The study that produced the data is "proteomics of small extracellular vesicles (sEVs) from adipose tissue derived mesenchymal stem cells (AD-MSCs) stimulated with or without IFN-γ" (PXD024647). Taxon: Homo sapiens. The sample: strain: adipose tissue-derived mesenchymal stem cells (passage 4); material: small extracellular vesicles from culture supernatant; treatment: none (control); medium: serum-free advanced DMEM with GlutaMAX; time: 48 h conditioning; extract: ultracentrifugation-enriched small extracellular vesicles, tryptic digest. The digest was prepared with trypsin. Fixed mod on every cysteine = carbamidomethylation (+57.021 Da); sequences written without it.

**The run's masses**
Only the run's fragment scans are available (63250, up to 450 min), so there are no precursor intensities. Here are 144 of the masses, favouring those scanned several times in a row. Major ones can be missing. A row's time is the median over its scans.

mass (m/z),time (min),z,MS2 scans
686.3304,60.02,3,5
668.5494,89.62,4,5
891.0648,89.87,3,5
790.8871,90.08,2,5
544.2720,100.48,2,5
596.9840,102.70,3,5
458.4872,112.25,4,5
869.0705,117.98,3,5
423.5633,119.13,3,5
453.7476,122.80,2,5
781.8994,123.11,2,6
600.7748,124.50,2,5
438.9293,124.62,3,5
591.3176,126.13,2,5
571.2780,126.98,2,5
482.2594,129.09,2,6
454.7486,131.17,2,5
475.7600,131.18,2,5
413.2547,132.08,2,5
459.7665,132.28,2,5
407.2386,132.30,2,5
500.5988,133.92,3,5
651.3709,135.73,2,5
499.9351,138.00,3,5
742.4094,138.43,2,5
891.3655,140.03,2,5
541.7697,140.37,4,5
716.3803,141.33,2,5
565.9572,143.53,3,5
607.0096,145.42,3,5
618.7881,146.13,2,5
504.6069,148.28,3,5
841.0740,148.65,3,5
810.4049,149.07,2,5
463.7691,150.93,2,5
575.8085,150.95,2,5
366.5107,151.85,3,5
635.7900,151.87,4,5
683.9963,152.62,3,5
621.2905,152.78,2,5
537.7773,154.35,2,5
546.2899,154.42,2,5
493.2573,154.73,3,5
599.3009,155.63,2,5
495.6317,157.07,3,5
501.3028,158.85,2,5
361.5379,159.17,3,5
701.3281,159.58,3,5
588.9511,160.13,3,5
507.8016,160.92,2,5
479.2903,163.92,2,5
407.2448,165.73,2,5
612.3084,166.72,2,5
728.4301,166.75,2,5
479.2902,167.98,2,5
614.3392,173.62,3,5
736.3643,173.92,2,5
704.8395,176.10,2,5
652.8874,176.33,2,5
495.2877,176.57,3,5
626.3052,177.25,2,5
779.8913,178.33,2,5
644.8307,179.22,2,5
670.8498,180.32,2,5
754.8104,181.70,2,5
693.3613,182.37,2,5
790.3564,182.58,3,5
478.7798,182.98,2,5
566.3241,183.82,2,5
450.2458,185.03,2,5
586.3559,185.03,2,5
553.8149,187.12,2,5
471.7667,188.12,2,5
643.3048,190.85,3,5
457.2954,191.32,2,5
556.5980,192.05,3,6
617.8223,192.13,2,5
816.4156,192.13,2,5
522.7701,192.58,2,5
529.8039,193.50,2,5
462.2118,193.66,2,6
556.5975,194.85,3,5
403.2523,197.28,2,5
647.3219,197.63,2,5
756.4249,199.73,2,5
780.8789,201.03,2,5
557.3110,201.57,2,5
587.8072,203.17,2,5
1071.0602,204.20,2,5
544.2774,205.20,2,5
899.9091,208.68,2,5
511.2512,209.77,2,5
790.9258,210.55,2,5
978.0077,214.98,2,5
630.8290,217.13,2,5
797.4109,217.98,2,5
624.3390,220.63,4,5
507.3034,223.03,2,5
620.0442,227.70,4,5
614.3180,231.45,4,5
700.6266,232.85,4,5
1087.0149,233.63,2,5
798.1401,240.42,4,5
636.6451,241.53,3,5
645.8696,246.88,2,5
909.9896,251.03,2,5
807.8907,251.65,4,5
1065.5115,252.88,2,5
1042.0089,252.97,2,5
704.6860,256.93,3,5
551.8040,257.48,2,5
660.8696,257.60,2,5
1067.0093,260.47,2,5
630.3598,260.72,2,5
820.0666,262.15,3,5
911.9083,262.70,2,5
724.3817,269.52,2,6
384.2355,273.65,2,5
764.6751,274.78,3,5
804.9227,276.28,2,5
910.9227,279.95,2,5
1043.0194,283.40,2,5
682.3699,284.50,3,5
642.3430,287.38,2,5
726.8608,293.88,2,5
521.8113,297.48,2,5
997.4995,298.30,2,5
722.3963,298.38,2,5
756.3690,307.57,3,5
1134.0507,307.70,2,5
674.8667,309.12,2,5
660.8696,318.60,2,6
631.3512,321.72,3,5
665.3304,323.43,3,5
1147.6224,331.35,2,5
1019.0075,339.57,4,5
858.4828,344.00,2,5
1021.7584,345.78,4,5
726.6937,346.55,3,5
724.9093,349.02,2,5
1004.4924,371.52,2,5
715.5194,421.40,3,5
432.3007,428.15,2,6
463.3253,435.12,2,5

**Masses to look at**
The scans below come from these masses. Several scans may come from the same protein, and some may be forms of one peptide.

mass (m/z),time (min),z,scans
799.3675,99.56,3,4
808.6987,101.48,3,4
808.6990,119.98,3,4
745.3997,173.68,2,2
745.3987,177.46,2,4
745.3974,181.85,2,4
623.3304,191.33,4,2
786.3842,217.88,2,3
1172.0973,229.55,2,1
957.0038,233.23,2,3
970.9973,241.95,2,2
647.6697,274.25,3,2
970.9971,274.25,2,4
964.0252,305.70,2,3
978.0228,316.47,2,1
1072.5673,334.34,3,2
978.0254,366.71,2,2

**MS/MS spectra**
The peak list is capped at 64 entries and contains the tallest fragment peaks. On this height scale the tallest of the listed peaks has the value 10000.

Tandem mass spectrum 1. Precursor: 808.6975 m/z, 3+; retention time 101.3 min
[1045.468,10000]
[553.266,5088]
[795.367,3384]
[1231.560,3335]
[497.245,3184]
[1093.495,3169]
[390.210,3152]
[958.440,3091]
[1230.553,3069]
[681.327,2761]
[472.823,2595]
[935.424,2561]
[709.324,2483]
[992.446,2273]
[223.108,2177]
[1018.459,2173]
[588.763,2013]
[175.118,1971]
Fragment annotation: 175.118 y1 +R; 390.210 y3 +SQ; 553.266 y4 +Y; 681.327 y5 +Q; 795.367 y6 +N; 958.440 y7 +Y; 1045.468 y8 +S; 1230.553 y10 +GQ; 497.245 b5; 709.324 b7 +PS[Formyl]; 935.424 b9 +PE; 992.446 b10 +G; 1093.495 b11 +T; 588.763 b12-H2O^2; 1231.560 y10 iso1
Best hit: RPGGEPS[Formyl]PEGTTGQSYNQYSQR
Estimated confidence: 75%
Alternative assignments: [Formyl]-RPGGEPSPEGTTGQSYNQYSQR (10%)
The doubt is over which residue is modified.

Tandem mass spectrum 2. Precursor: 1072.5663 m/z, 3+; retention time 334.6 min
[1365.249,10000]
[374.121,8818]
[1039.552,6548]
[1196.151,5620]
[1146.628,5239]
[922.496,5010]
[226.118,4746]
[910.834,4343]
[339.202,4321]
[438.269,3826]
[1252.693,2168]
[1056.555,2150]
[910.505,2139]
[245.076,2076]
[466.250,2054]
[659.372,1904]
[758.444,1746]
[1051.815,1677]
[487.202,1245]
Fragment annotation: 659.372 y6; 758.444 y7 +V; 922.496 y17^2; 1039.552 y19^2 +PH; 1146.628 y21^2 +TL; 1196.151 y22^2 +V; 1252.693 y23^2 +L; 1365.249 y25^2 +PQ; 245.076 b2 +[Formyl]-TD; 374.121 b3 +E; 487.202 b4 +L; 226.118 int(PQ); 339.202 int(LPQ); 438.269 int(PQLV)
Best hit: [Formyl]-TDELPQLVTLPHPNLHGPEILDVPSTVQK
Estimated confidence: 20%
Alternative assignments: T[Formyl]DELPQLVTLPHPNLHGPEILDVPSTVQK (15%)
The doubt is over which residue is modified.

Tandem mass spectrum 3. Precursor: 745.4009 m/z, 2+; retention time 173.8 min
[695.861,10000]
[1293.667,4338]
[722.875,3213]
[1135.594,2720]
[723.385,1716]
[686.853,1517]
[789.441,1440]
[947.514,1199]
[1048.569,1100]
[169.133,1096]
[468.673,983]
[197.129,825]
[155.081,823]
Fragment annotation: 789.441 y7; 947.514 y9 +SA; 1048.569 y10 +T; 1135.594 y11 +S; 1293.667 y13 +GT; 695.861 y14^2 +P; 197.129 b2 +VP; 686.853 y14-H2O^2; 169.133 a2; 155.081 int(PG)
Best hit: VPGTSTSAT[Formyl]LTGLTR
Estimated confidence: 10%
Alternative assignments: VPGTSTSATLT[Formyl]GLTR (10%); VPGTSTSATLTGLT[Formyl]R (10%)
The doubt is over which residue is modified.

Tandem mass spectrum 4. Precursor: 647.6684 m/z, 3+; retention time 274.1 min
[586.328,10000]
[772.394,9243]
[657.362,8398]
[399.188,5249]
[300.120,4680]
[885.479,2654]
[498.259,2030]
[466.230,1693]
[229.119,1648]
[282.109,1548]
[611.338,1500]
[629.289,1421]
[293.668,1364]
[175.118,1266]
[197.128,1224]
Fragment annotation: 175.118 y1 +R; 586.328 y5; 293.668 y5^2; 657.362 y6 +A; 772.394 y7 +D; 885.479 y8 +I; 300.120 b3 +[Formyl]-SSP; 399.188 b4 +V; 498.259 b5 +V; 611.338 b6 +I; 282.109 b3-H2O; 197.128 int(PV); 229.119 int(ID)
Best hit: [Formyl]-SSPVVIDASTAIDAPSNLR
Estimated confidence: 90%

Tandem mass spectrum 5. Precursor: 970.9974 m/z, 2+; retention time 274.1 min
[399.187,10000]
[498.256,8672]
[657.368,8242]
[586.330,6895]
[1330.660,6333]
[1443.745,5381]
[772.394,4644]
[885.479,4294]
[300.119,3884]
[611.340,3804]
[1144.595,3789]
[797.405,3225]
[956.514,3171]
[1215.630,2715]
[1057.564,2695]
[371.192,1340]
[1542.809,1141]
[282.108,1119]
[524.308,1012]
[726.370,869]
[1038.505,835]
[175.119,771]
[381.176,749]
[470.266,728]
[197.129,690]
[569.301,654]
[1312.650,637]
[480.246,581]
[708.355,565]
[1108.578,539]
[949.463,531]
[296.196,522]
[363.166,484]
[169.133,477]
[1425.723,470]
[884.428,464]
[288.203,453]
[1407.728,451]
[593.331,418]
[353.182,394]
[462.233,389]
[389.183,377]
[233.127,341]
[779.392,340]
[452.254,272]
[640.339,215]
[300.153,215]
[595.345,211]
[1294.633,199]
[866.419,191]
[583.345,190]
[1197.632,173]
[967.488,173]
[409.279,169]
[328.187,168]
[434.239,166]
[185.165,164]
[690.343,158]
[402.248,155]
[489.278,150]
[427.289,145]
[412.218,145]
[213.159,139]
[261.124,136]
Same neutral mass as scan 4, in a different charge state and at about the same time. The peaks in common include that scan's b4, b5, b6, y1, y5, y6, y7 and y8.
Fragment annotation: 175.119 y1 +R; 288.203 y2 +L; 402.248 y3 +N; 489.278 y4 +S; 586.330 y5 +P; 657.368 y6 +A; 772.394 y7 +D; 885.479 y8 +I; 956.514 y9 +A; 1057.564 y10 +T; 1144.595 y11 +S; 1215.630 y12 +A; 1330.660 y13 +D; 1443.745 y14 +I; 1542.809 y15 +V; 300.119 b3 +[Formyl]-SSP; 399.187 b4 +V; 498.256 b5 +V; 611.340 b6 +I; 726.370 b7 +D; 797.405 b8 +A; 884.428 b9 +S; 569.301 y5-NH3; 640.339 y6-NH3; 1197.632 y12-H2O; 1312.650 y13-H2O; 1425.723 y14-H2O; 282.108 b3-H2O; 381.176 b4-H2O; 480.246 b5-H2O; 593.331 b6-H2O; 708.355 b7-H2O; 779.392 b8-H2O; 866.419 b9-H2O; 1038.505 b11-H2O; 371.192 a4; 583.345 a6; 169.133 int(PV-CO); 185.165 int(VI-CO); 197.129 int(PV); 213.159 int(VI); 296.196 int(PVV); 300.153 int(IDA); 328.187 int(VID); 409.279 int(PVVI); 412.218 int(PSNL); 524.308 int(PVVID); 595.345 int(PVVIDA)
Best hit: [Formyl]-SSPVVIDASTAIDAPSNLR
Estimated confidence: 75%
Alternative assignments: S[Formyl]SPVVIDASTAIDAPSNLR (5%); SS[Formyl]PVVIDASTAIDAPSNLR (5%)
The doubt is over which residue is modified.

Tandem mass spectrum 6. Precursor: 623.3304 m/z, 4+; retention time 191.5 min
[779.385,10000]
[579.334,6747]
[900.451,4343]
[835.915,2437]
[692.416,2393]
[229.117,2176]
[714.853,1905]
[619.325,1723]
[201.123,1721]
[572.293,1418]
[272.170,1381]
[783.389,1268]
Fragment annotation: no assignments
Best hit: unknown

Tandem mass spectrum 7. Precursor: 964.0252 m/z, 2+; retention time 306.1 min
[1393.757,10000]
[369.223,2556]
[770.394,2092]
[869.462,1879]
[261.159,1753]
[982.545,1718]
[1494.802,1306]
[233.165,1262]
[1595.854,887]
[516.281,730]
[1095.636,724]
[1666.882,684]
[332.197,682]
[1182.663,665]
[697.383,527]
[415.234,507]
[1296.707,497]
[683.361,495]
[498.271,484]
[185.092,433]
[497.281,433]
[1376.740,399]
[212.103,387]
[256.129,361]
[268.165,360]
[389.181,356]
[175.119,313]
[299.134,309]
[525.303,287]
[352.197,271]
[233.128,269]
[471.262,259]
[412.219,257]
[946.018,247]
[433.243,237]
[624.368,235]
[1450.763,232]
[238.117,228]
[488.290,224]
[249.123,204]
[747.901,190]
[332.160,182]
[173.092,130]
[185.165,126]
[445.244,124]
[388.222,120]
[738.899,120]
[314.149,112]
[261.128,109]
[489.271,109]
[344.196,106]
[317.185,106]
Fragment annotation: 175.119 y1 +R; 369.223 y3 +PP; 497.281 y4 +Q; 683.361 y5 +W; 770.394 y6 +S; 869.462 y7 +V; 982.545 y8 +L; 1095.636 y9 +L; 1182.663 y10 +S; 1296.707 y11 +N; 1393.757 y12 +P; 697.383 y12^2; 1494.802 y13 +T; 747.901 y13^2; 1595.854 y14 +T; 1666.882 y15 +A; 261.159 b2 +FL; 332.197 b3 +A; 433.243 b4 +T; 352.197 y3-NH3; 1376.740 y12-NH3; 738.899 y13-H2O^2; 415.234 b4-H2O; 516.281 b5-H2O; 233.165 a2; 173.092 int(AT); 212.103 int(PN); 299.134 int(PNS); 412.219 int(PNSL); 525.303 int(PNSLL); 624.368 int(PNSLLV)
Best hit: FLATTPNSLLVSWQPPR
Estimated confidence: 99%

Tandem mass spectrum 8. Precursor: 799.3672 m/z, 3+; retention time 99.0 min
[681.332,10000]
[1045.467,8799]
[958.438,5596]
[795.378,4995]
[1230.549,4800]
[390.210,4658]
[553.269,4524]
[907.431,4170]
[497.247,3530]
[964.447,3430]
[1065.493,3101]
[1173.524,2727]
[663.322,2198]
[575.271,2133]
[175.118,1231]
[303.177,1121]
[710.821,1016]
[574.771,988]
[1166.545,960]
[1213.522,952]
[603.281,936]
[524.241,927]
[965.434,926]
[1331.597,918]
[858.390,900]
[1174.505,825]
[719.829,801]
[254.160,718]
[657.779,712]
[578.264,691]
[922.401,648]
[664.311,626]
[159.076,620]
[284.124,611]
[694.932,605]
Fragment annotation: 175.118 y1 +R; 303.177 y2 +Q; 390.210 y3 +S; 553.269 y4 +Y; 795.378 y6 +NQ; 958.438 y7 +Y; 1045.467 y8 +S; 1173.524 y9 +Q; 1230.549 y10 +G; 1331.597 y11 +T; 254.160 b2 +RP; 497.247 b5 +GGE; 681.332 b7 +PS; 907.431 b9 +PE; 964.447 b10 +G; 1065.493 b11 +T; 1166.545 b12 +T; 719.829 b15^2 +GQS; 858.390 b17^2 +YN; 922.401 b18^2 +Q; 578.264 y9-H2O^2; 1213.522 y10-NH3; 657.779 y11-NH3^2; 663.322 b7-H2O; 664.311 b7-NH3; 524.241 b11-H2O^2; 574.771 b12-H2O^2; 603.281 b13-H2O^2; 710.821 b15-H2O^2; 159.076 int(GT); 284.124 int(GEP)
Best hit: RPGGEPSPEGTTGQSYNQYSQR
Estimated confidence: 99%

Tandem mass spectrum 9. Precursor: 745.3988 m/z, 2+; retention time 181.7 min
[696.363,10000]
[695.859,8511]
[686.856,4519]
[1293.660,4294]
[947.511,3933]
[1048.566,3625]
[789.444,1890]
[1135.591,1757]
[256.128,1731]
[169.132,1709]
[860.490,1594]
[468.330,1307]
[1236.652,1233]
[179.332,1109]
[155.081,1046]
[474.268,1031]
Fragment annotation: 474.268 y4; 789.444 y7 +TLT; 860.490 y8 +A; 947.511 y9 +S; 1048.566 y10 +T; 1135.591 y11 +S; 1236.652 y12 +T; 1293.660 y13 +G; 695.859 y14^2 +P; 686.856 y14-H2O^2; 169.132 a2; 155.081 int(PG); 256.128 int(PGT); 696.363 y14^2 iso1
Best hit: VPGTSTSATLTGLT[Formyl]R
Estimated confidence: 70%
Alternative assignments: VPGTSTSAT[Formyl]LTGLTR (5%); VPGTSTSATLT[Formyl]GLTR (5%)
The doubt is over which residue is modified.

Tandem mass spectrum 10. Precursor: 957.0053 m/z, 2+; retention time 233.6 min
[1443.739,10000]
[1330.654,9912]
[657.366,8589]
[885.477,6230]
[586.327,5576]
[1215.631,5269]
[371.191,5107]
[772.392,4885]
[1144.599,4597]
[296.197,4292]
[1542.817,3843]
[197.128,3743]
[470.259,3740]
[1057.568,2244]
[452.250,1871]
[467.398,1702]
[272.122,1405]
Against scan 4, the neutral mass is about 27.99 Da lighter. The peaks in common include that scan's y5, y6, y7 and y8. Shifted by that mass: that scan's b4 to 371.191.
Fragment annotation: 586.327 y5; 657.366 y6 +A; 772.392 y7 +D; 885.477 y8 +I; 1057.568 y10 +TA; 1144.599 y11 +S; 1215.631 y12 +A; 1330.654 y13 +D; 1443.739 y14 +I; 1542.817 y15 +V; 272.122 b3 +SSP; 371.191 b4 +V; 470.259 b5 +V; 452.250 b5-H2O; 197.128 int(PV); 296.197 int(PVV)
Best hit: SSPVVIDASTAIDAPSNLR
Estimated confidence: 99%

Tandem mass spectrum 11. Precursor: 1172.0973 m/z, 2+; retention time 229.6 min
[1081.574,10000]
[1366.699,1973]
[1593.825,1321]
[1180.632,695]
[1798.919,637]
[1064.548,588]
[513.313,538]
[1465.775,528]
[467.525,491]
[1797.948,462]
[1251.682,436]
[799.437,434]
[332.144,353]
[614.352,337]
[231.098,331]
Fragment annotation: 513.313 y4; 614.352 y5 +T; 799.437 y7 +GQ; 1081.574 y10 +PAN; 1180.632 y11 +V; 1251.682 y12 +A; 1366.699 y13 +D; 1465.775 y14 +V; 1593.825 y15 +Q; 1797.948 y17 +GF; 231.098 b2 +TE; 332.144 b3 +T; 1064.548 y10-NH3
Best hit: TETITGFQVDAVPANGQTPIQR
Estimated confidence: 99%

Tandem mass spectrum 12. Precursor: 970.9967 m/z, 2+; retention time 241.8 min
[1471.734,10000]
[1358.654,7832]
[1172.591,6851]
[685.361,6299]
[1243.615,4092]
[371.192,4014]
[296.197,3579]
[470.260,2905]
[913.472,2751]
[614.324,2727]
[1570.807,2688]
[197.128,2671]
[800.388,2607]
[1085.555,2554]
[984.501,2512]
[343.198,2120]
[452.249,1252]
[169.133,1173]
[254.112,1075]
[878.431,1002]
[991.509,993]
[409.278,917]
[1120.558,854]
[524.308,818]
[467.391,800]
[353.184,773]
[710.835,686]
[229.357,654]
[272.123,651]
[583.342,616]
Against scan 10, this peptide measures about 27.98 Da heavier. The peaks in common include that scan's b3, b4 and b5. Moved by the same mass: that scan's y5 to 614.324, y6 to 685.361, y7 to 800.388, y8 to 913.472, y10 to 1085.555.
Fragment annotation: 614.324 y5; 685.361 y6 +A; 800.388 y7 +D; 913.472 y8 +I; 984.501 y9 +A; 1085.555 y10 +T; 1172.591 y11 +S; 1243.615 y12 +A; 1358.654 y13 +D; 1471.734 y14 +I; 1570.807 y15 +V; 272.123 b3 +SSP; 371.192 b4 +V; 470.260 b5 +V; 583.342 b6 +I; 254.112 b3-H2O; 353.184 b4-H2O; 452.249 b5-H2O; 343.198 a4; 169.133 int(PV-CO); 197.128 int(PV); 296.197 int(PVV); 409.278 int(PVVI); 524.308 int(PVVID)
Best hit: SSPVVIDASTAIDAPS[Formyl]NLR
Estimated confidence: 85%

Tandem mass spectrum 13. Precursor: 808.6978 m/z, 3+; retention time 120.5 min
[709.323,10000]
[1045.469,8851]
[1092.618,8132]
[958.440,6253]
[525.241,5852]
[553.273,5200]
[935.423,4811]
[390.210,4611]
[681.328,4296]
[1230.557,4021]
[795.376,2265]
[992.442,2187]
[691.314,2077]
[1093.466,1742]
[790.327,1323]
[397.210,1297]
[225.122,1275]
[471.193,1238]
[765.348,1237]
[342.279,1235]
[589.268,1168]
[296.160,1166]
Compared with scan 8, the neutral mass is about 27.99 Da heavier. The peaks in common include that scan's y3, y4, y6, y7, y8 and y10. Shifted by that mass: that scan's b5 to 525.241, b7 to 709.323, b9 to 935.423, b10 to 992.442.
Fragment annotation: 390.210 y3 +SQR; 553.273 y4 +Y; 681.328 y5 +Q; 795.376 y6 +N; 958.440 y7 +Y; 1045.469 y8 +S; 1230.557 y10 +GQ; 525.241 b5; 709.323 b7 +PS; 935.423 b9 +PE; 992.442 b10 +G; 691.314 b7-H2O
Best hit: [Formyl]-RPGGEPSPEGTTGQSYNQYSQR
Estimated confidence: 85%

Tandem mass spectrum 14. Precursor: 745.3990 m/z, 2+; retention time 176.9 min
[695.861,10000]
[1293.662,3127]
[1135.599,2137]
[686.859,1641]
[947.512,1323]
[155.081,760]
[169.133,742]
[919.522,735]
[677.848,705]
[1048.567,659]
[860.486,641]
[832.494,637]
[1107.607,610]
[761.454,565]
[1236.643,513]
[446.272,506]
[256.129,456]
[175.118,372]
Fragment annotation: 175.118 y1 +R; 446.272 y4 +GLT; 761.454 y7 +TLT; 832.494 y8 +A; 947.512 y9 +S[Formyl]; 1048.567 y10 +T; 1135.599 y11 +S; 1236.643 y12 +T; 1293.662 y13 +G; 695.861 y14^2 +P; 686.859 y14-H2O^2; 169.133 a2; 155.081 int(PG); 256.129 int(PGT)
Best hit: VPGTSTS[Formyl]ATLTGLTR
Estimated confidence: 70%
Alternative assignments: VPGTST[Formyl]SATLTGLTR (10%)
The doubt is over which residue is modified.

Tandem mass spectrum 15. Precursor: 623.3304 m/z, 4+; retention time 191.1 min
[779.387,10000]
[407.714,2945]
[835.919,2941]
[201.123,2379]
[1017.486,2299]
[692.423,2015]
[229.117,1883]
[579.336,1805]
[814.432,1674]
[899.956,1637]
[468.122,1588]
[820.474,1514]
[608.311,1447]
Fragment annotation: no assignments
Best hit: no peptide assigned

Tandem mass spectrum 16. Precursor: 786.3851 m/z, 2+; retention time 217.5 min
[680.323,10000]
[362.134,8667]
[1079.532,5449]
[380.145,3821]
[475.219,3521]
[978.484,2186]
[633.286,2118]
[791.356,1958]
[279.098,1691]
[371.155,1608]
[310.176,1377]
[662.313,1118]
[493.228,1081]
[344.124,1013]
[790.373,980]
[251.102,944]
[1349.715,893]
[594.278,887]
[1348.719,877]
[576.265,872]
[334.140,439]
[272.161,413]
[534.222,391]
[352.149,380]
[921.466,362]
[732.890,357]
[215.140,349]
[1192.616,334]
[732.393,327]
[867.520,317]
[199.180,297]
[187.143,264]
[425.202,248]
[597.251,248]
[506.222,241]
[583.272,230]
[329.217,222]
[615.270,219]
Fragment annotation: 310.176 y2 +YK; 425.202 y3 +D; 583.272 y5 +GT; 680.323 y6 +P; 921.466 y8 +LQ; 978.484 y9 +G; 1079.532 y10 +T; 1192.616 y11 +I; 279.098 b2 +[Formyl]-SY; 380.145 b3 +T; 493.228 b4 +I; 594.278 b5 +T; 662.313 y6-H2O; 790.373 y7-H2O; 791.356 y7-NH3; 362.134 b3-H2O; 475.219 b4-H2O; 576.265 b5-H2O; 633.286 b6-H2O; 251.102 a2; 352.149 a3; 187.143 int(TI-CO); 215.140 int(TI); 272.161 int(ITG); 371.155 int(PGTD); 534.222 int(PGTDY)
Best hit: [Formyl]-SYTITGLQPGTDYK
Estimated confidence: 85%

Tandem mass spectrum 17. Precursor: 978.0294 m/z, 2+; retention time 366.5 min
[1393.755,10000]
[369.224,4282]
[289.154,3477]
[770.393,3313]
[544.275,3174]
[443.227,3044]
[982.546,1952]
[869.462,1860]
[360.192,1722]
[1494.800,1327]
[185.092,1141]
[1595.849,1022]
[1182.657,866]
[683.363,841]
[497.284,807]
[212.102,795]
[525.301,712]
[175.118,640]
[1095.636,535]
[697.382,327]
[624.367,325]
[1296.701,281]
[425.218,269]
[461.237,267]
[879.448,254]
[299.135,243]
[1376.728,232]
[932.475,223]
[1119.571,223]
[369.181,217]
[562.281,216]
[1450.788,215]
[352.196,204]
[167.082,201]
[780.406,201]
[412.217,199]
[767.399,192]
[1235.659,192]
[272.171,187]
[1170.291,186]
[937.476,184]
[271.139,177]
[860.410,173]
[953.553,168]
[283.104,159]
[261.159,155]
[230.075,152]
Compared with scan 7, the neutral mass is about 28.01 Da heavier. Recurring here: scan 7's y8, y9, y10, y11, y12, y12^2, y13 and y14.
Fragment annotation: 175.118 y1 +R; 272.171 y2 +P; 369.224 y3 +P; 497.284 y4 +Q; 683.363 y5 +W; 770.393 y6 +S; 869.462 y7 +V; 982.546 y8 +L; 1095.636 y9 +L; 1182.657 y10 +S; 1296.701 y11 +N; 1393.755 y12 +P; 697.382 y12^2; 1494.800 y13 +T; 1595.849 y14 +T; 289.154 b2 +[Formyl]-FL; 360.192 b3 +A; 461.237 b4 +T; 562.281 b5 +T; 860.410 b8 +PNS; 352.196 y3-NH3; 1376.728 y12-NH3; 443.227 b4-H2O; 544.275 b5-H2O; 261.159 a2; 212.102 int(PN); 299.135 int(PNS); 412.217 int(PNSL); 525.301 int(PNSLL); 624.367 int(PNSLLV)
Best hit: [Formyl]-FLATTPNSLLVSWQPPR
Estimated confidence: 80%

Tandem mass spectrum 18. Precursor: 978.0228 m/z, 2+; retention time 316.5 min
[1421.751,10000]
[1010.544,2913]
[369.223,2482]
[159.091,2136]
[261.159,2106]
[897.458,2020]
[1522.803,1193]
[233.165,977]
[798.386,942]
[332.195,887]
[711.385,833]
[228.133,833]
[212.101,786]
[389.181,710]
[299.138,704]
Against scan 7, the neutral mass is about 28.00 Da heavier. Shared peaks include that scan's b2, b3 and y3. Moved by the same mass, divided by the ion's charge: that scan's y6 to 798.386, y7 to 897.458, y8 to 1010.544, y12 to 1421.751, y12^2 to 711.385.
Fragment annotation: 369.223 y3 +PPR; 798.386 y6 +S[Formyl]WQ; 897.458 y7 +V; 1010.544 y8 +L; 1421.751 y12; 711.385 y12^2; 1522.803 y13 +T; 261.159 b2 +FL; 332.195 b3 +A; 233.165 a2; 212.101 int(PN); 159.091 immonium W
Best hit: FLATTPNSLLVS[Formyl]WQPPR
Estimated confidence: 85%

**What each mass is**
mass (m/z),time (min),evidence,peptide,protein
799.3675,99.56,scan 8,RPGGEPSPEGTTGQSYNQYSQR,FN1
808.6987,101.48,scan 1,RPGGEPS[Formyl]PEGTTGQSYNQYSQR (site uncertain),FN1
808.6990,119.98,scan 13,[Formyl]-RPGGEPSPEGTTGQSYNQYSQR,FN1
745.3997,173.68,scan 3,VPGTSTSAT[Formyl]LTGLTR (only a guess),"FN1, if the peptide is right"
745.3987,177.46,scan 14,VPGTSTS[Formyl]ATLTGLTR (uncertain),"FN1, if the peptide is right"
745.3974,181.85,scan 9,VPGTSTSATLTGLT[Formyl]R (site uncertain),FN1
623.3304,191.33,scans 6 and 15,unlabelled,-
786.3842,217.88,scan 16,[Formyl]-SYTITGLQPGTDYK,FN1
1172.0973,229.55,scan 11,TETITGFQVDAVPANGQTPIQR,FN1
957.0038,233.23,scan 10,SSPVVIDASTAIDAPSNLR,FN1
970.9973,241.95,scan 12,SSPVVIDASTAIDAPS[Formyl]NLR,FN1
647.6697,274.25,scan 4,[Formyl]-SSPVVIDASTAIDAPSNLR,FN1
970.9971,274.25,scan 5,[Formyl]-SSPVVIDASTAIDAPSNLR (site uncertain),FN1
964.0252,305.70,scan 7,FLATTPNSLLVSWQPPR,FN1
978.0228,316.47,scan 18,FLATTPNSLLVS[Formyl]WQPPR,FN1
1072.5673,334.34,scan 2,[Formyl]-TDELPQLVTLPHPNLHGPEILDVPSTVQK (only a guess),"FN1, if the peptide is right"
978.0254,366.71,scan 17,[Formyl]-FLATTPNSLLVSWQPPR (uncertain),"FN1, if the peptide is right"

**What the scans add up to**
- Scans 1, 4, 5, 7, 8, 9, 10, 11, 12, 13, 16 and 18: 6 peptides of Fibronectin (FN1, P02751). These scans cover residues 1929-1950, 1958-1971, 1983-2018, 2241-2255 and 2426-2447 of its 2477 residues. Scans 2, 3, 14 and 17 may belong here too.